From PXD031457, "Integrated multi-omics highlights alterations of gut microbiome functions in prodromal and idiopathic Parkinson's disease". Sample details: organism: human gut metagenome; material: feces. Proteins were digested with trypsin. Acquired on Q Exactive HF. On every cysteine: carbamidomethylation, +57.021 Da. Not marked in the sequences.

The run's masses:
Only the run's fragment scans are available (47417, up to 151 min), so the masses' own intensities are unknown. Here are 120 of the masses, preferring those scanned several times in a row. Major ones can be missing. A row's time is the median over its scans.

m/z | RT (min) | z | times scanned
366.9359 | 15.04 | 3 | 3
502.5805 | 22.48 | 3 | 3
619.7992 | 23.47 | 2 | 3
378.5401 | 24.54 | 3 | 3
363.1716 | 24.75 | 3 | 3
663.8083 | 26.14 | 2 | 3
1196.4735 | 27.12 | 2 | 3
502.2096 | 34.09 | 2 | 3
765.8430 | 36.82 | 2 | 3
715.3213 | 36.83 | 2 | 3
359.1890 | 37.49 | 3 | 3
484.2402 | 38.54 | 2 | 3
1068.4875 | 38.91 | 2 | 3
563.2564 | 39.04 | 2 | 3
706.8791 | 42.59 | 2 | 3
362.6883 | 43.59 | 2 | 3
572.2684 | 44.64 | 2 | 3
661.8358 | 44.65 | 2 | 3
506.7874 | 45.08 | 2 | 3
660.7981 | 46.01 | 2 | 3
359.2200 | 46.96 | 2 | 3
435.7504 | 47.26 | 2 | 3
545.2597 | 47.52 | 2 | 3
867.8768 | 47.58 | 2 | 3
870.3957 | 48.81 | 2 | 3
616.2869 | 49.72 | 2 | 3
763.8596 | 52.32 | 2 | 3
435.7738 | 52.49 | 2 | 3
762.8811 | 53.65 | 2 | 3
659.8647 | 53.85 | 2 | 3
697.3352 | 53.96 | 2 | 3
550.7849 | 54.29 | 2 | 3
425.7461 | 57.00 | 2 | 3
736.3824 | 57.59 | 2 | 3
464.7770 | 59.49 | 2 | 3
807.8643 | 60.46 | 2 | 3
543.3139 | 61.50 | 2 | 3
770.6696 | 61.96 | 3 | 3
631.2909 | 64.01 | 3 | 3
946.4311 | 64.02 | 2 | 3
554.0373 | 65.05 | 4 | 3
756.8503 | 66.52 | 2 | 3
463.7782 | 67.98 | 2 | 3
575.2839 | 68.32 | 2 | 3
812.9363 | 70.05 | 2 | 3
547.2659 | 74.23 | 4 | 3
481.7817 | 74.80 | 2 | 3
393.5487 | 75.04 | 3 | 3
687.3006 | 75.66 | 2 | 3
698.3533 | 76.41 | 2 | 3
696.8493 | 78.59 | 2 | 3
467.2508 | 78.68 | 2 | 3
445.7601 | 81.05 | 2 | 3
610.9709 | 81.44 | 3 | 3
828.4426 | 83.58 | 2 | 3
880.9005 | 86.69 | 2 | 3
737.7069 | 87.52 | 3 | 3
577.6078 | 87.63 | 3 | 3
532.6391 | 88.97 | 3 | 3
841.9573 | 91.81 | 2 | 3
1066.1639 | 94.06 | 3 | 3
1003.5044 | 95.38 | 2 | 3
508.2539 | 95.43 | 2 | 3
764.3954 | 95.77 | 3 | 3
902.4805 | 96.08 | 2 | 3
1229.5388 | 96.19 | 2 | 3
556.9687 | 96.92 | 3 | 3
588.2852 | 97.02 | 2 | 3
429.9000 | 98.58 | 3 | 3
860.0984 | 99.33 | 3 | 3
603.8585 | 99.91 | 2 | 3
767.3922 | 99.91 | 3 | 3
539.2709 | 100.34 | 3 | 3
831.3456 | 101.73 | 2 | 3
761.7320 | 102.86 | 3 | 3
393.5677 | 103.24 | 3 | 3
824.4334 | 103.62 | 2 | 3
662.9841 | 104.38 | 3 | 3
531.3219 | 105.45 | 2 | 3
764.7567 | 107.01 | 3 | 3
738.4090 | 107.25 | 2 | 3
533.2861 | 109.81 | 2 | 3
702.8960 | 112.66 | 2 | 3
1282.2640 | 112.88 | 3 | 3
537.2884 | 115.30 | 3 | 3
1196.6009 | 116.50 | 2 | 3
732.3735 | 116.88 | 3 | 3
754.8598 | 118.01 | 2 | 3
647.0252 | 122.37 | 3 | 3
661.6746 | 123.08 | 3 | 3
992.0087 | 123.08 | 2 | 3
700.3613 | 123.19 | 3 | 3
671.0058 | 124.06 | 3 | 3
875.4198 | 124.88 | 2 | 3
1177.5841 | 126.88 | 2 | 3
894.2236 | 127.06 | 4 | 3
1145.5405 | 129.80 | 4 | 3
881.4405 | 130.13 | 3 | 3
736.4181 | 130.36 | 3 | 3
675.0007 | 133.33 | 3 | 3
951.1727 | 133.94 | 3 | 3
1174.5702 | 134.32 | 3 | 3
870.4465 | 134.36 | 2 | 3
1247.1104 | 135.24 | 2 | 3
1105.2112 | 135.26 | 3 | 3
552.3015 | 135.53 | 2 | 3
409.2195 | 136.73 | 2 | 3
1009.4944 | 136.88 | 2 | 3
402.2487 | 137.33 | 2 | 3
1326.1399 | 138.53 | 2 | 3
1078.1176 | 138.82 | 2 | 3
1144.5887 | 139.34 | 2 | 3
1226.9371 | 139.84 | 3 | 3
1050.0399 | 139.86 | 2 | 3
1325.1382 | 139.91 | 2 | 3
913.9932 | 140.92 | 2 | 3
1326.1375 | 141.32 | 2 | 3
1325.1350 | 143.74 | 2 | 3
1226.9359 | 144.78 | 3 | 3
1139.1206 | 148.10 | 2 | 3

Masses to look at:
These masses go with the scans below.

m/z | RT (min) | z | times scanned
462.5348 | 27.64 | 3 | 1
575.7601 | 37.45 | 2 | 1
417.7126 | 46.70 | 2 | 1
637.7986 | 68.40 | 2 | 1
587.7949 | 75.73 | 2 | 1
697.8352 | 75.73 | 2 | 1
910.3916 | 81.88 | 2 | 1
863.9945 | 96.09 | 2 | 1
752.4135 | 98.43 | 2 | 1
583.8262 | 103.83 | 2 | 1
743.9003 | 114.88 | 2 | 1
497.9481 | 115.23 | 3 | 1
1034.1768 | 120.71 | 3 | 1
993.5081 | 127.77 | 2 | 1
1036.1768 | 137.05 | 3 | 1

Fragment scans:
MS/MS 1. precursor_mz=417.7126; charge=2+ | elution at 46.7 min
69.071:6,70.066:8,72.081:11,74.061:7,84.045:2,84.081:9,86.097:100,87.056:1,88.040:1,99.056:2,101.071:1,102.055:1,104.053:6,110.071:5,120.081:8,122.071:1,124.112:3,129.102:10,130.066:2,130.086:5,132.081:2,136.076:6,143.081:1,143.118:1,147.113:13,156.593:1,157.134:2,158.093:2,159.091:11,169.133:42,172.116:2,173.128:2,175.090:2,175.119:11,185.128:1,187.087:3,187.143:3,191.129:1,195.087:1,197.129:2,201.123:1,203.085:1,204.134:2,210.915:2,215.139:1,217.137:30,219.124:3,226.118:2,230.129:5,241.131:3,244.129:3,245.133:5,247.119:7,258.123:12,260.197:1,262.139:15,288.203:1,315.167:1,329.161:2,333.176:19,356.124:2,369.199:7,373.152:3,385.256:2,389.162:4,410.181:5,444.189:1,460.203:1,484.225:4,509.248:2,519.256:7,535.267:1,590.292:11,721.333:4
Candidates: {"IMAWADK": "high, 99%"}
Assignments: 84.081 imm. K-NH3 | 86.097 imm. L/I | 88.040 imm. D | 104.053 imm. M | 129.102 y1-H2O | 130.086 y1-NH3 | 147.113 y1 | 159.091 imm. W | 175.090 int(MA-CO) | 203.085 int(MA) | 217.137 a2 | 230.129 int(AW-CO) | 244.129 y2-H2O | 245.133 b2 | 258.123 int(AW) | 262.139 y2 | 315.167 y3-H2O | 329.161 int(AWA) | 333.176 y3 | 373.152 int(WAD) | 389.162 int(MAW) | 444.189 int(AWAD) | 460.203 int(MAWA) | 519.256 y4 | 590.292 y5 | 721.333 y6

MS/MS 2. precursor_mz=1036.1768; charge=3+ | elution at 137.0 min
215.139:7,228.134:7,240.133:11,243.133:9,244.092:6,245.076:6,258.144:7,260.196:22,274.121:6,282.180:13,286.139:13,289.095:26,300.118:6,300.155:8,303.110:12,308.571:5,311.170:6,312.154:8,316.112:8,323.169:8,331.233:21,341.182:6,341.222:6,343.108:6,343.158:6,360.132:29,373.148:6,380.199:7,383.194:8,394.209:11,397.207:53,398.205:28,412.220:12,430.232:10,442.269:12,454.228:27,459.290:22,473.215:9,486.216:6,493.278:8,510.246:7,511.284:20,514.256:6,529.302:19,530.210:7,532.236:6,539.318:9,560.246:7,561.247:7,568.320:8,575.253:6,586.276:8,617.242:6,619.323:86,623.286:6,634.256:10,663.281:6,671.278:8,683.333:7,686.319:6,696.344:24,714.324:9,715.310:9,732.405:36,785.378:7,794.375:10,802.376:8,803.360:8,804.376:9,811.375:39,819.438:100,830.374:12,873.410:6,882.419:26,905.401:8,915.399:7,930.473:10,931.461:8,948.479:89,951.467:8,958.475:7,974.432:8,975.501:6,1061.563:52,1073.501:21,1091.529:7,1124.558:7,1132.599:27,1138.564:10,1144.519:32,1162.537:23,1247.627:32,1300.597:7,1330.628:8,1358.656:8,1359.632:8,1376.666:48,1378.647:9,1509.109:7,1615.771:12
Candidates: {"GLSTAVGDEGGFAPALDGIEDALESICQAIK selected as M+2": "high, 99%"}
Assignments: 215.139 int(IE-CO) | 228.134 int(AVG) | 240.133 b3-H2O | 243.133 int(IE) | 244.092 int(EGG) | 245.076 int(DE) | 258.144 b3 | 260.196 y2 | 274.121 int(IC) | 282.180 int(PAL) | 286.139 int(LDG) | 289.095 int(CQ) | 300.155 int(ALD) | 316.112 int(EDA) | 331.233 y3 | 341.182 b4-H2O | 343.158 int(AVGD) | 360.132 int(CQA) | 397.207 int(PALD) | 412.220 b5-H2O | 430.232 b5 | 442.269 y4-NH3 | 454.228 int(PALDG) | 459.290 y4 | 473.215 int(ICQA) | 511.284 b6-H2O | 529.302 b6 | 619.323 y5 | 683.333 b8-H2O | 732.405 y6 | 819.438 y7 | 930.473 y8-H2O | 931.461 y8-NH3 | 948.479 y8 | 1061.563 y9 | 1132.599 y10 | 1144.519 b13-H2O | 1162.537 b13 | 1247.627 y11 | 1330.628 b15 | 1358.656 y12-H2O | 1359.632 y12-NH3 | 1376.666 y12 | 1615.771 b18

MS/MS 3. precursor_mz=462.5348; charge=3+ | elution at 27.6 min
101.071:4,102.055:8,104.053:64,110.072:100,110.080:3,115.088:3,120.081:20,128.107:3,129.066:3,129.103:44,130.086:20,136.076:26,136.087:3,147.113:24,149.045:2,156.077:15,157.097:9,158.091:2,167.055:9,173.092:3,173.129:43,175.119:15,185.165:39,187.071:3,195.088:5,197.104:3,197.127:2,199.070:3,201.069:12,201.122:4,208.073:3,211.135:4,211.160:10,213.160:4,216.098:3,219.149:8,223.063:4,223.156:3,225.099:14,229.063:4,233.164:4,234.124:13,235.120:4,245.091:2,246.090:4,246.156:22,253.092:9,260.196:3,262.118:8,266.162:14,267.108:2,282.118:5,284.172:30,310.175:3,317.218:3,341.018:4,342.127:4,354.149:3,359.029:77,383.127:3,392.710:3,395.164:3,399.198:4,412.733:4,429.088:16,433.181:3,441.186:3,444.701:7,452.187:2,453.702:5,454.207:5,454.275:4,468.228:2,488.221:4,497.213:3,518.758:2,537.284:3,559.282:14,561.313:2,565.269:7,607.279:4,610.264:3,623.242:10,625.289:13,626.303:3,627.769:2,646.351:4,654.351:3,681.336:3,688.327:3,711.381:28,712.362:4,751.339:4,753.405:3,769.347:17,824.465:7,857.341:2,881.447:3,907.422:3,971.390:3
Candidates: {"MNFSHGSPEDHK": "high, 99%"}
Assignments: 102.055 imm. E | 104.053 imm. M | 110.072 imm. H | 120.081 imm. F | 129.103 y1-H2O | 130.086 y1-NH3 | 147.113 y1 | 229.063 b2-NH3 | 246.090 b2 | 266.162 y2-H2O | 282.118 int(SHG) | 284.172 y2 | 342.127 int(PED) | 399.198 y3 | 444.701 y8-H2O(2+) | 453.702 y8(2+) | 454.207 y8(2+) 13C | 488.221 y9-H2O(2+) | 497.213 y9(2+) | 607.279 y5-H2O | 625.289 y5 | 627.769 y11(2+) | 751.339 y7-H2O | 769.347 y7

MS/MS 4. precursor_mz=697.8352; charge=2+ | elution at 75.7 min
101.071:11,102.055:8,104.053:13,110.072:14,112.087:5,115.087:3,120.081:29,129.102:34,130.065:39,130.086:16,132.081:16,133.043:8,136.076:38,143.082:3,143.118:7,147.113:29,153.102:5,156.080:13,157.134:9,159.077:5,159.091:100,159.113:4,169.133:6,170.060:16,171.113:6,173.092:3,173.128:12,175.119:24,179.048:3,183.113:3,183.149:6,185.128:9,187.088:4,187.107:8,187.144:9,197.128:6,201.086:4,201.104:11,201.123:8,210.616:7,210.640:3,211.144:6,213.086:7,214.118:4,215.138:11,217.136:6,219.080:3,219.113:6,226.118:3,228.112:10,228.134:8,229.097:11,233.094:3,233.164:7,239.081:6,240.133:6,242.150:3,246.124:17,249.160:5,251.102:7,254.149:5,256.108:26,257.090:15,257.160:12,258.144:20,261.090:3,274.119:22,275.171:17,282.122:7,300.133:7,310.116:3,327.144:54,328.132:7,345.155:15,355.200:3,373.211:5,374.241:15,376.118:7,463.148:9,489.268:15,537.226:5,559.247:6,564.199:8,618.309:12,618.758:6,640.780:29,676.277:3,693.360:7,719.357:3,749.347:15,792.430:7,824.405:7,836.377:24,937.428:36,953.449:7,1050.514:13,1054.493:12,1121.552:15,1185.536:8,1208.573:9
Candidates: {"WSALTSMEDVQK": "high, 99%"}
Assignments: 101.071 imm. Q | 102.055 imm. E | 104.053 imm. M | 129.102 y1-H2O | 130.086 y1-NH3 | 147.113 y1 | 157.134 int(AL-CO) | 159.077 int(SA) | 159.091 imm. W | 185.128 int(AL) | 187.144 int(LT-CO) | 197.128 int(LT-H2O) | 215.138 int(LT) | 219.080 int(SM) | 228.134 int(VQ) | 233.094 int(ME-CO) | 246.124 a2 | 256.108 b2-H2O | 257.160 y2-H2O | 258.144 y2-NH3 | 261.090 int(ME) | 274.119 b2 | 275.171 y2 | 327.144 b3-H2O | 345.155 b3 | 373.211 int(SALT) | 374.241 y3 | 376.118 int(MED) | 463.148 int(SMED) | 489.268 y4 | 618.309 y5 | 749.347 y6 | 836.377 y7 | 937.428 y8 | 1050.514 y9 | 1121.552 y10 | 1208.573 y11

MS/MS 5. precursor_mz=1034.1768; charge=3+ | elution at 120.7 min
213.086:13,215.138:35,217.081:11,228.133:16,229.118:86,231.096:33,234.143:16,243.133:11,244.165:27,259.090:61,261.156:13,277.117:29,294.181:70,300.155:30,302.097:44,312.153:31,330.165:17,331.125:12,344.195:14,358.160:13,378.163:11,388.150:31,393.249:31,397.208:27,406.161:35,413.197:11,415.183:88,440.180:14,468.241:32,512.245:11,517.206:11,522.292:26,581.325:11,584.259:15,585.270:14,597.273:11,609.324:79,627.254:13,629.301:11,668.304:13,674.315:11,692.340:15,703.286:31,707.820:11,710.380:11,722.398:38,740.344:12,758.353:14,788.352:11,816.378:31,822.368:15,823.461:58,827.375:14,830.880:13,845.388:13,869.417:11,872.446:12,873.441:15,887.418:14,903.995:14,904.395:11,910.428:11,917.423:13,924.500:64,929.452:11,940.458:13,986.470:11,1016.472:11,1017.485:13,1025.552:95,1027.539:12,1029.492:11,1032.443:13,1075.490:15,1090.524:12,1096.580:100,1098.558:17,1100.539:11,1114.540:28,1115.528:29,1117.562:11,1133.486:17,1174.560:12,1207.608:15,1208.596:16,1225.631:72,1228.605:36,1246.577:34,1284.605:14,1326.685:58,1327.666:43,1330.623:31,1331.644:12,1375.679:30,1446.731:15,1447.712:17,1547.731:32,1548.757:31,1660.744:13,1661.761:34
Candidates: {"IDADLTESLKDESGADLTEATTTLSEVFK selected as M+1": "high, 99%"}
Assignments: 213.086 int(TE-H2O) | 215.138 int(LT) | 217.081 int(ES) | 229.118 b2 | 231.096 int(TE) | 294.181 y2 | 300.155 b3 | 302.097 int(DAD) | 312.153 int(DLT-H2O) | 330.165 int(DLT) | 331.125 int(SGAD) | 393.249 y3 | 415.183 b4 | 522.292 y4 | 609.324 y5 | 722.398 y6 | 740.344 b7-H2O | 758.353 b7 | 822.368 b16-NH3(2+) | 823.461 y7 | 827.375 b8-H2O | 830.880 b16(2+) | 845.388 b8 | 887.418 b17(2+) | 924.500 y8 | 940.458 b9-H2O | 1025.552 y9 | 1096.580 y10 | 1207.608 y11-H2O | 1208.596 y11-NH3 | 1225.631 y11 | 1326.685 y12 | 1330.623 b12 | 1660.744 b16 | 1661.761 b16 13C

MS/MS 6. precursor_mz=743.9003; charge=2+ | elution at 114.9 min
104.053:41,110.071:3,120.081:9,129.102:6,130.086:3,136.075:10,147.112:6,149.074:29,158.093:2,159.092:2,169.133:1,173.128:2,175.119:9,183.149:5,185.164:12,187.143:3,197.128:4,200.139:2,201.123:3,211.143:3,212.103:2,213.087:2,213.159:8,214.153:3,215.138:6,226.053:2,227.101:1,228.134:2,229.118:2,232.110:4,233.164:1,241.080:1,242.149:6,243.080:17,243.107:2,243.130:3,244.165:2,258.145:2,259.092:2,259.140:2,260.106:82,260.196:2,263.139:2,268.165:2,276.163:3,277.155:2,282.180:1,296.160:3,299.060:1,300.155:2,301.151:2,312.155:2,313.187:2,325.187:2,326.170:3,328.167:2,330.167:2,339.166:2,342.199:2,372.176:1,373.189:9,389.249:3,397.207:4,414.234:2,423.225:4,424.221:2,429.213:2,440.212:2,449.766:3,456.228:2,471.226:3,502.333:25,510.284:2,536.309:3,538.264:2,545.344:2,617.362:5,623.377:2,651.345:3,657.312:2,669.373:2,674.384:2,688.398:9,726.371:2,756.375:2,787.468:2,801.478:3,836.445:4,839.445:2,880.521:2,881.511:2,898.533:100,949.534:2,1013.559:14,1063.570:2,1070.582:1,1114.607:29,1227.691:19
Candidates: {"[Gln->pyro-Glu]-QALQNLSNVLFEK": "fairly high, 90%"}
Assignments: 120.081 imm. F | 129.102 y1-H2O | 130.086 y1-NH3 | 147.112 y1 | 258.145 y2-H2O | 268.165 a3 | 296.160 b3 | 423.225 y3 | 424.221 b4 | 536.309 y4 | 538.264 b5 | 617.362 y5-H2O | 651.345 b6 | 836.445 y7 | 949.534 y8 | 1063.570 y9

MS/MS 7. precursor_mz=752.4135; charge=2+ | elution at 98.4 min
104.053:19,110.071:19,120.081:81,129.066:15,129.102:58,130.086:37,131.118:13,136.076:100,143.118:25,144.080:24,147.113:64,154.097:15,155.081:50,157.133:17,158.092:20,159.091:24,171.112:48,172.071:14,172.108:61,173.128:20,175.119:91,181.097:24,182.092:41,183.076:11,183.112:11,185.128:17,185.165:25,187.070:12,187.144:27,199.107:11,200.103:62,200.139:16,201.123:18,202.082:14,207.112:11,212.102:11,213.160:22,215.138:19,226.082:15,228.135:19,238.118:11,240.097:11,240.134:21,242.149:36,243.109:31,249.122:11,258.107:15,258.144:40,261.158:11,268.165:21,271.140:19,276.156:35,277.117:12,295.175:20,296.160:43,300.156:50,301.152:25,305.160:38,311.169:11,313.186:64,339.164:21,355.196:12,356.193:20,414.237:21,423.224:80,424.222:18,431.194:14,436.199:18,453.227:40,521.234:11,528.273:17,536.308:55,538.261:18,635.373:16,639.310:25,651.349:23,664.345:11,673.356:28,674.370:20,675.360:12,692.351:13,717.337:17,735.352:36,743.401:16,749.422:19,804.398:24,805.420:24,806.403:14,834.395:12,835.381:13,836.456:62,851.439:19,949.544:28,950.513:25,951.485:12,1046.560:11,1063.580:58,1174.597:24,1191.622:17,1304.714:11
Against scan 6, this peptide measures about 17.03 Da heavier. Recurring here: that scan's y1, y3, y4, y7, y8 and y9. Shifted by that mass: scan 6's b3 to 313.186.
Candidates: {"QALQNLSNVLFEK": "high, 99%"}
Assignments: 120.081 imm. F | 129.102 y1-H2O | 130.086 y1-NH3 | 147.113 y1 | 157.133 int(AL-CO) | 172.108 a2 | 173.128 int(LS-CO) | 182.092 b2-H2O | 183.076 b2-NH3 | 183.112 int(LS-H2O) | 185.128 int(AL) | 185.165 int(VL-CO) | 200.103 b2 | 200.139 int(NL-CO) | 201.123 int(LS) | 202.082 int(SN) | 213.160 int(VL) | 228.135 int(NL) | 242.149 int(LQ) | 243.109 int(QN) | 249.122 int(FE-CO) | 258.144 y2-H2O | 261.158 int(LF) | 276.156 y2 | 277.117 int(FE) | 295.175 b3-H2O | 296.160 b3-NH3 | 301.152 int(SNV) | 313.186 b3 | 356.193 int(LQN) | 414.237 int(LSNV) | 423.224 y3 | 424.222 b4-NH3 | 536.308 y4 | 538.261 b5-NH3 | 635.373 y5 | 651.349 b6-NH3 | 743.401 precursor-H2O(2+) | 749.422 y6 | 836.456 y7 | 851.439 b8-H2O | 949.544 y8 | 950.513 b9-H2O | 951.485 b9-NH3 | 1046.560 y9-NH3 | 1063.580 y9 | 1174.597 y10-NH3 | 1191.622 y10 | 1304.714 y11

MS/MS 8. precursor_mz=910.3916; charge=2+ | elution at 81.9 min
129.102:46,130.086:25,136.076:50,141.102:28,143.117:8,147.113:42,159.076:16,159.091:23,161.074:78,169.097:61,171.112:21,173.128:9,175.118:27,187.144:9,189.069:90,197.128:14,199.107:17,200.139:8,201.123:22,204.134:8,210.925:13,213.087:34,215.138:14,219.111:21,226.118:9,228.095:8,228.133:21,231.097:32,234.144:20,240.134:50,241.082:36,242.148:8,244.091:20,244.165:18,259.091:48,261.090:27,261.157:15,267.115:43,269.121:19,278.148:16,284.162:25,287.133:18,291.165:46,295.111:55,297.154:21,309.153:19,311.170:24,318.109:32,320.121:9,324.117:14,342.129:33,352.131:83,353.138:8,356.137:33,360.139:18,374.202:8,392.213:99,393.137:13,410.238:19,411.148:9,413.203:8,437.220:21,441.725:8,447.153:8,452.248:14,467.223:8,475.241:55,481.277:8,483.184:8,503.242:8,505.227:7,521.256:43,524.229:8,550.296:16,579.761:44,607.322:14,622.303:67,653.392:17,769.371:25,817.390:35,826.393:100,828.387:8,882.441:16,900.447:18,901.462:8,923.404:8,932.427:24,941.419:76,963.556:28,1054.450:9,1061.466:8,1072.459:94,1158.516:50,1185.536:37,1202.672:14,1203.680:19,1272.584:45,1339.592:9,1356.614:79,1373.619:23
Candidates: {"GMEETSLMDGFTETGSK": "high, 99%"}
Assignments: 129.102 y1-H2O | 130.086 y1-NH3 | 147.113 y1 | 161.074 a2 | 189.069 b2 | 234.144 y2 | 291.165 y3 | 318.109 b3 | 320.121 int(DGF) | 342.129 int(EET-H2O) | 360.139 int(EET) | 374.202 y4-H2O | 392.213 y4 | 447.153 b4 | 503.242 y5-H2O | 521.256 y5 | 622.303 y6 | 769.371 y7 | 826.393 y8 | 923.404 y9-H2O | 941.419 y9 | 1054.450 y10-H2O | 1072.459 y10 | 1185.536 y11 | 1272.584 y12 | 1373.619 y13
Probable second peptide in the scan: YMGLPTPEDNLDHYR/2 at m/z 910.92, with 175.118 y1 | 295.111 b2 | 352.131 b3 | 475.241 y3 | 817.390 y6 | 1061.466 y8 | 1158.516 y9 | 1356.614 y11

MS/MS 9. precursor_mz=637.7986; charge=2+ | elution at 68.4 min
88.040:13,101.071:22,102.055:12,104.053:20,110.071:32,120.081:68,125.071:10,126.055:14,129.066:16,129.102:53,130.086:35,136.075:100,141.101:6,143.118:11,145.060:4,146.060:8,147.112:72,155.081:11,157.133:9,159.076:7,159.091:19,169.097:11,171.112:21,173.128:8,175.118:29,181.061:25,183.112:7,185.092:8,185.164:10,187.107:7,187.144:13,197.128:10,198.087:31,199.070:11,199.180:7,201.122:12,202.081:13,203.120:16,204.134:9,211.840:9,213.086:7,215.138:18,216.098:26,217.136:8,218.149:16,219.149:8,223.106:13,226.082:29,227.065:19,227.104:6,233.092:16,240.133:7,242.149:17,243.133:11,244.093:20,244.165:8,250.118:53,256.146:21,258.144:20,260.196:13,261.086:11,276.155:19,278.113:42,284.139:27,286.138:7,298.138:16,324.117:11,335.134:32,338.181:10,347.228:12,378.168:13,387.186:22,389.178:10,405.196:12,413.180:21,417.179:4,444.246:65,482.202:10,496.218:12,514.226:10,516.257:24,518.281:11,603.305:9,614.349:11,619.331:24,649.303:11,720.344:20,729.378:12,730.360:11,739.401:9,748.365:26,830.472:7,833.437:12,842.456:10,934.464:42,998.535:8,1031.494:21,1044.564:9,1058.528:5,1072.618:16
Candidates: {"QDPWETIEEK": "high, 99%"}
Assignments: 88.040 imm. D | 101.071 a1 | 102.055 imm. E | 129.102 y1-H2O | 130.086 y1-NH3 | 147.112 y1 | 159.091 imm. W | 216.098 a2 | 226.082 b2-H2O | 227.065 b2-NH3 | 244.093 b2 | 258.144 y2-H2O | 276.155 y2 | 324.117 b3-NH3 | 387.186 y3-H2O | 405.196 y3 | 413.180 int(PWE) | 417.179 int(WET) | 514.226 int(PWET) | 516.257 y8(2+) | 518.281 y4 | 619.331 y5 | 730.360 y6-H2O | 748.365 y6 | 934.464 y7 | 1031.494 y8

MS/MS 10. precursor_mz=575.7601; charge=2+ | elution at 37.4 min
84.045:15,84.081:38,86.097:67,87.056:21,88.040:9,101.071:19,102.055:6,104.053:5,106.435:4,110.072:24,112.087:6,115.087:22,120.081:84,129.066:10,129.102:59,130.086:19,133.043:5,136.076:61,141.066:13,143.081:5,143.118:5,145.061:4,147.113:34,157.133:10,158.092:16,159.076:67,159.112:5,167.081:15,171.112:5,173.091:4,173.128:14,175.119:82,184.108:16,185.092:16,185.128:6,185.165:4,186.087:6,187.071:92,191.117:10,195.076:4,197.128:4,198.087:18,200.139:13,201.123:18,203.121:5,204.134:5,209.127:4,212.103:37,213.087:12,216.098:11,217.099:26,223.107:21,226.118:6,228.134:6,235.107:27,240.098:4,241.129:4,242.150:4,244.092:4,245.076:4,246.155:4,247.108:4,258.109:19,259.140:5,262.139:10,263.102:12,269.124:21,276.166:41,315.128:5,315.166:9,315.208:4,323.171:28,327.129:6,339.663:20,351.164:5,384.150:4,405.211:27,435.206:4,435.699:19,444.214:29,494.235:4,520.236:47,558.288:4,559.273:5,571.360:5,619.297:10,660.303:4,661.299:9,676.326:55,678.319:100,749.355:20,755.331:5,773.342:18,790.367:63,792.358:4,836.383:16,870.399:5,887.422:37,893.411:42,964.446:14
Candidates: {"DAAGSAPSFGDR": "high, 99%"}
Assignments: 88.040 a1 | 112.087 imm. R-NH3 | 120.081 imm. F | 158.092 y1-NH3 | 159.076 a2 | 175.119 y1 | 187.071 b2 | 198.087 int(AGS-H2O) | 216.098 int(AGS) | 240.098 b3-H2O | 258.109 b3 | 315.128 b4 | 339.663 y6(2+) | 384.150 b5-H2O | 494.235 y4 | 660.303 y6-H2O | 661.299 y6-NH3 | 678.319 y6 | 749.355 y7 | 836.383 y8 | 893.411 y9 | 964.446 y10

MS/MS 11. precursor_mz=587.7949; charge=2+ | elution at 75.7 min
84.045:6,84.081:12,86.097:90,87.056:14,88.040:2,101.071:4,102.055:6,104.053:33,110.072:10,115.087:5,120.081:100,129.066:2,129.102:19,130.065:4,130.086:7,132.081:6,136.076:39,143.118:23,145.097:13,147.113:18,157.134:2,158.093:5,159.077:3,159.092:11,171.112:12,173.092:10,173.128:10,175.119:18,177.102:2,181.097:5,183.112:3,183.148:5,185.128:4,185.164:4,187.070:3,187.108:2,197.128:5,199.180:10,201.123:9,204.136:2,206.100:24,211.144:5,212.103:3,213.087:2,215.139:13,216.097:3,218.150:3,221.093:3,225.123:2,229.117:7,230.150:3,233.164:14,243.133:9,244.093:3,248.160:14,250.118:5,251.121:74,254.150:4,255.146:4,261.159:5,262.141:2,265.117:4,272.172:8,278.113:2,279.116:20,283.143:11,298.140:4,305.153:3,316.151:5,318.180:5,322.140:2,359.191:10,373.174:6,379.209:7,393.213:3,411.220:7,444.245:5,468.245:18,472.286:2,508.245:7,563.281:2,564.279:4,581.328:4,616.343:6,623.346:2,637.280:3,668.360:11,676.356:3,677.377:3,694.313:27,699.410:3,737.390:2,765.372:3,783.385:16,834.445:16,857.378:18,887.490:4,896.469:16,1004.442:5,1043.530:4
Candidates: {"MFIDSIGYTK": "high, 99%"}
Assignments: 84.081 imm. K-NH3 | 86.097 imm. L/I | 88.040 imm. D | 104.053 imm. M | 120.081 imm. F | 129.102 y1-H2O | 130.086 y1-NH3 | 136.076 imm. Y | 143.118 int(IG-CO) | 147.113 y1 | 171.112 int(IG) | 173.128 int(SI-CO) | 183.112 int(SI-H2O) | 201.123 int(SI) | 221.093 int(GY) | 229.117 int(ID) | 230.150 y2-H2O | 233.164 int(FI-CO) | 248.160 y2 | 251.121 a2 | 261.159 int(FI) | 265.117 int(YT) | 279.116 b2 | 298.140 int(IDS-H2O) | 316.151 int(IDS) | 322.140 int(GYT) | 373.174 int(DSIG) | 393.213 y3-H2O | 411.220 y3 | 468.245 y4 | 581.328 y5 | 668.360 y6 | 765.372 y7-H2O | 783.385 y7 | 896.469 y8 | 1043.530 y9

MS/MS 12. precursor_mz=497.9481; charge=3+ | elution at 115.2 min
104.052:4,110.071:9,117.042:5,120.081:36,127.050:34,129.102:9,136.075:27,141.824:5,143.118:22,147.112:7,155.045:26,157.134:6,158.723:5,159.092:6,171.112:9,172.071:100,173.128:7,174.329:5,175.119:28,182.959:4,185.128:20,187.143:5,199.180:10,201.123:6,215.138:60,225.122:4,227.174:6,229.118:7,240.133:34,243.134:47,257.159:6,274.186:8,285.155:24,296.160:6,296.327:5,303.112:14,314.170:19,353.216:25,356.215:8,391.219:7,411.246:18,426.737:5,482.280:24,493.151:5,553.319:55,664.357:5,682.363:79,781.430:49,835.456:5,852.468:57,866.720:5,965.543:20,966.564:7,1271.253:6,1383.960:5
Candidates: {"GNLLELAVEAAHVR": "high, 99%"}
Assignments: 110.071 imm. H | 143.118 int(AV-CO) | 155.045 b2-NH3 | 157.134 int(LA-CO) | 171.112 int(AV) | 172.071 b2 | 175.119 y1 | 185.128 int(LA) | 199.180 int(LL-CO) | 201.123 int(VE-CO) | 215.138 int(LE-CO) | 225.122 int(LE-H2O) | 227.174 int(LL) | 229.118 int(VE) | 243.134 int(LE) | 257.159 a3 | 274.186 y2 | 285.155 b3 | 296.160 int(ELA-H2O) | 314.170 int(ELA) | 356.215 int(LLE) | 391.219 y7(2+) | 411.246 y3 | 426.737 y8(2+) | 482.280 y4 | 553.319 y5 | 664.357 y6-H2O | 682.363 y6 | 781.430 y7 | 852.468 y8 | 965.543 y9

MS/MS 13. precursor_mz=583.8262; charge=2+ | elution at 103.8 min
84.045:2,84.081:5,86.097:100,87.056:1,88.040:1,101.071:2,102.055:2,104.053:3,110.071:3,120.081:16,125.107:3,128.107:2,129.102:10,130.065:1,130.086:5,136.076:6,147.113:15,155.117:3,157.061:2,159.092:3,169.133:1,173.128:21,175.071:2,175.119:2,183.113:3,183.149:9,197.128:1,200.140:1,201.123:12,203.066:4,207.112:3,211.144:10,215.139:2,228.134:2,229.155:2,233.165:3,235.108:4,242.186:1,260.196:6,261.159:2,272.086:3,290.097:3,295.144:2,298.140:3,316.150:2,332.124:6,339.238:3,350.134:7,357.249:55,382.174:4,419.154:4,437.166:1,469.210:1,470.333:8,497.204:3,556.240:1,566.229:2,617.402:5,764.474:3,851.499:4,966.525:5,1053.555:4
Candidates: {"LSDSFFLPLK": "high, 99%"}
Assignments: 84.081 imm. K-NH3 | 86.097 imm. L/I | 88.040 imm. D | 120.081 imm. F | 129.102 y1-H2O | 130.086 y1-NH3 | 147.113 y1 | 173.128 a2 | 175.071 int(SD-CO) | 183.113 b2-H2O | 183.149 int(LP-CO) | 201.123 b2 | 203.066 int(SD) | 207.112 int(SF-CO) | 211.144 int(LP) | 233.165 int(FL-CO) | 235.108 int(SF) | 242.186 y2-H2O | 260.196 y2 | 261.159 int(FL) | 272.086 int(SDS-H2O) | 290.097 int(SDS) | 295.144 int(FF) | 298.140 b3-H2O | 316.150 b3 | 332.124 int(DSF-H2O) | 339.238 y3-H2O | 350.134 int(DSF) | 357.249 y3 | 382.174 int(SFF) | 437.166 int(SDSF) | 470.333 y4 | 497.204 int(DSFF) | 617.402 y5 | 764.474 y6 | 851.499 y7 | 966.525 y8 | 1053.555 y9

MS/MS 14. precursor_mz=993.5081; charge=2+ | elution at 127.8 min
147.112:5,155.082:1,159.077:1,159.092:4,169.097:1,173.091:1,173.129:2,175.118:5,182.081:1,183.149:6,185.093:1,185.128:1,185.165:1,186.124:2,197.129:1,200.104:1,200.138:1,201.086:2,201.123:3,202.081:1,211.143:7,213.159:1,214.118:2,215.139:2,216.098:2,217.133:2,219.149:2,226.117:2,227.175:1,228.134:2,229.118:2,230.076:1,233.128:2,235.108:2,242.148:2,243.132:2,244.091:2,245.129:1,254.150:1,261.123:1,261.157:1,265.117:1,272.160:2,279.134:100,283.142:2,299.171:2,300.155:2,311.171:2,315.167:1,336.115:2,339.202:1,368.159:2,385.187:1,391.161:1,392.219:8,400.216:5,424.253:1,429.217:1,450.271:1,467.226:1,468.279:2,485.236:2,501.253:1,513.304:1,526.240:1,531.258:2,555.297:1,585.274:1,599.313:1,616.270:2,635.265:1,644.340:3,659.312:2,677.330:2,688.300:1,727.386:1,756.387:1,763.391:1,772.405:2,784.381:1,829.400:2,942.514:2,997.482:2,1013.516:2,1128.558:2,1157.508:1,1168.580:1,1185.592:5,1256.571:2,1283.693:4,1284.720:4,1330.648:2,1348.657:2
Candidates: {"LGASALMQGLADGYFVLPY": "high, 99%"}
Assignments: 159.077 int(AS) | 182.081 y1 | 183.149 int(LP-CO) | 185.128 int(AL) | 185.165 int(VL-CO) | 211.143 int(LP) | 213.159 int(VL) | 216.098 int(GAS) | 242.148 b3 | 244.091 int(ADG) | 245.129 int(LM) | 254.150 int(SAL-H2O) | 261.123 y2-H2O | 272.160 int(SAL) | 279.134 y2 | 299.171 int(QGL) | 300.155 int(LAD) | 311.171 b4-H2O | 368.159 int(GYF) | 392.219 y3 | 400.216 b5 | 467.226 int(GYFV) | 513.304 b6 | 644.340 b7 | 772.405 b8 | 942.514 b10 | 1128.558 b12 | 1168.580 b13-NH3 | 1185.592 b13 | 1330.648 b14-H2O | 1348.657 b14

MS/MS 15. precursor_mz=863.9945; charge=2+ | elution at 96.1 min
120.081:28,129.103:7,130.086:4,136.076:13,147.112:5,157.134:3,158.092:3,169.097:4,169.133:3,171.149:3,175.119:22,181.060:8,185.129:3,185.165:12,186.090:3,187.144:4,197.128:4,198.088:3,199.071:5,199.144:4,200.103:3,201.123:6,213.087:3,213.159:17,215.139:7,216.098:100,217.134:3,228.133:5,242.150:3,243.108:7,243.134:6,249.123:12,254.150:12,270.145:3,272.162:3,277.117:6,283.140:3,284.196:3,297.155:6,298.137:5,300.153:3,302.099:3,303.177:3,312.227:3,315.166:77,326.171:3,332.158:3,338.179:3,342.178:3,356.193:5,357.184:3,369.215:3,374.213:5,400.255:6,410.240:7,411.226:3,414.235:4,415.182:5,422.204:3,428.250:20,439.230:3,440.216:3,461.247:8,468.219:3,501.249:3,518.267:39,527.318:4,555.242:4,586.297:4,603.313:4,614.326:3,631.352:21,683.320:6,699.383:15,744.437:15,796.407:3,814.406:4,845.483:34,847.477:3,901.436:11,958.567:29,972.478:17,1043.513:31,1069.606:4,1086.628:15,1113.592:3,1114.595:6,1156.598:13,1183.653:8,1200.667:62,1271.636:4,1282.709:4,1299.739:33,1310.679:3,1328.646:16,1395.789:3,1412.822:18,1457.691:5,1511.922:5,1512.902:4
Candidates: {"SQVLVNQLTLLGSAQR": "high, 99%"}
Assignments: 158.092 y1-NH3 | 175.119 y1 | 185.165 int(VL-CO) | 187.144 int(LT-CO) | 197.128 int(LT-H2O) | 198.088 b2-H2O | 199.071 b2-NH3 | 200.103 int(AQ) | 213.159 int(VL) | 215.139 int(LT) | 216.098 b2 | 228.133 int(QV) | 242.150 int(QL) | 243.108 int(NQ) | 284.196 int(LLG) | 297.155 b3-H2O | 298.137 b3-NH3 | 303.177 y2 | 312.227 int(VLV) | 315.166 b3 | 342.178 int(VNQ) | 356.193 int(NQL) | 357.184 y3-NH3 | 374.213 y3 | 400.255 a4 | 410.240 b4-H2O | 411.226 b4-NH3 | 428.250 b4 | 461.247 y4 | 518.267 y5 | 527.318 b5 | 614.326 y6-NH3 | 631.352 y6 | 744.437 y7 | 845.483 y8 | 958.567 y9 | 1069.606 y10-NH3 | 1086.628 y10 | 1200.667 y11 | 1282.709 y12-NH3 | 1299.739 y12 | 1395.789 y13-NH3 | 1412.822 y13
Probable second peptide in the scan: GTLEGDIAASDITFYR/2 at m/z 864.93, with 272.162 b3 | 338.179 y2 | 586.297 y4 | 699.383 y5 | 814.406 y6 | 901.436 y7 | 972.478 y8 | 1043.513 y9 | 1156.598 y10 | 1328.646 y12 | 1457.691 y13

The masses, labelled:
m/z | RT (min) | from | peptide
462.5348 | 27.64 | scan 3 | MNFSHGSPEDHK
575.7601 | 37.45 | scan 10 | DAAGSAPSFGDR
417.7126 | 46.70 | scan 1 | IMAWADK
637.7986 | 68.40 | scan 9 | QDPWETIEEK
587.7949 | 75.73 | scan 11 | MFIDSIGYTK
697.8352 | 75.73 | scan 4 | WSALTSMEDVQK
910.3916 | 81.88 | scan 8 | GMEETSLMDGFTETGSK
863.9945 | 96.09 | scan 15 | SQVLVNQLTLLGSAQR
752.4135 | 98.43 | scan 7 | QALQNLSNVLFEK
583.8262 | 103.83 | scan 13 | LSDSFFLPLK
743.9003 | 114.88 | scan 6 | [Gln->pyro-Glu]-QALQNLSNVLFEK
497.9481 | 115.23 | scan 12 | GNLLELAVEAAHVR
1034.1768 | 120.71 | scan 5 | IDADLTESLKDESGADLTEATTTLSEVFK selected as M+1
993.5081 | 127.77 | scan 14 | LGASALMQGLADGYFVLPY
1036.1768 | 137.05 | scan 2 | GLSTAVGDEGGFAPALDGIEDALESICQAIK selected as M+2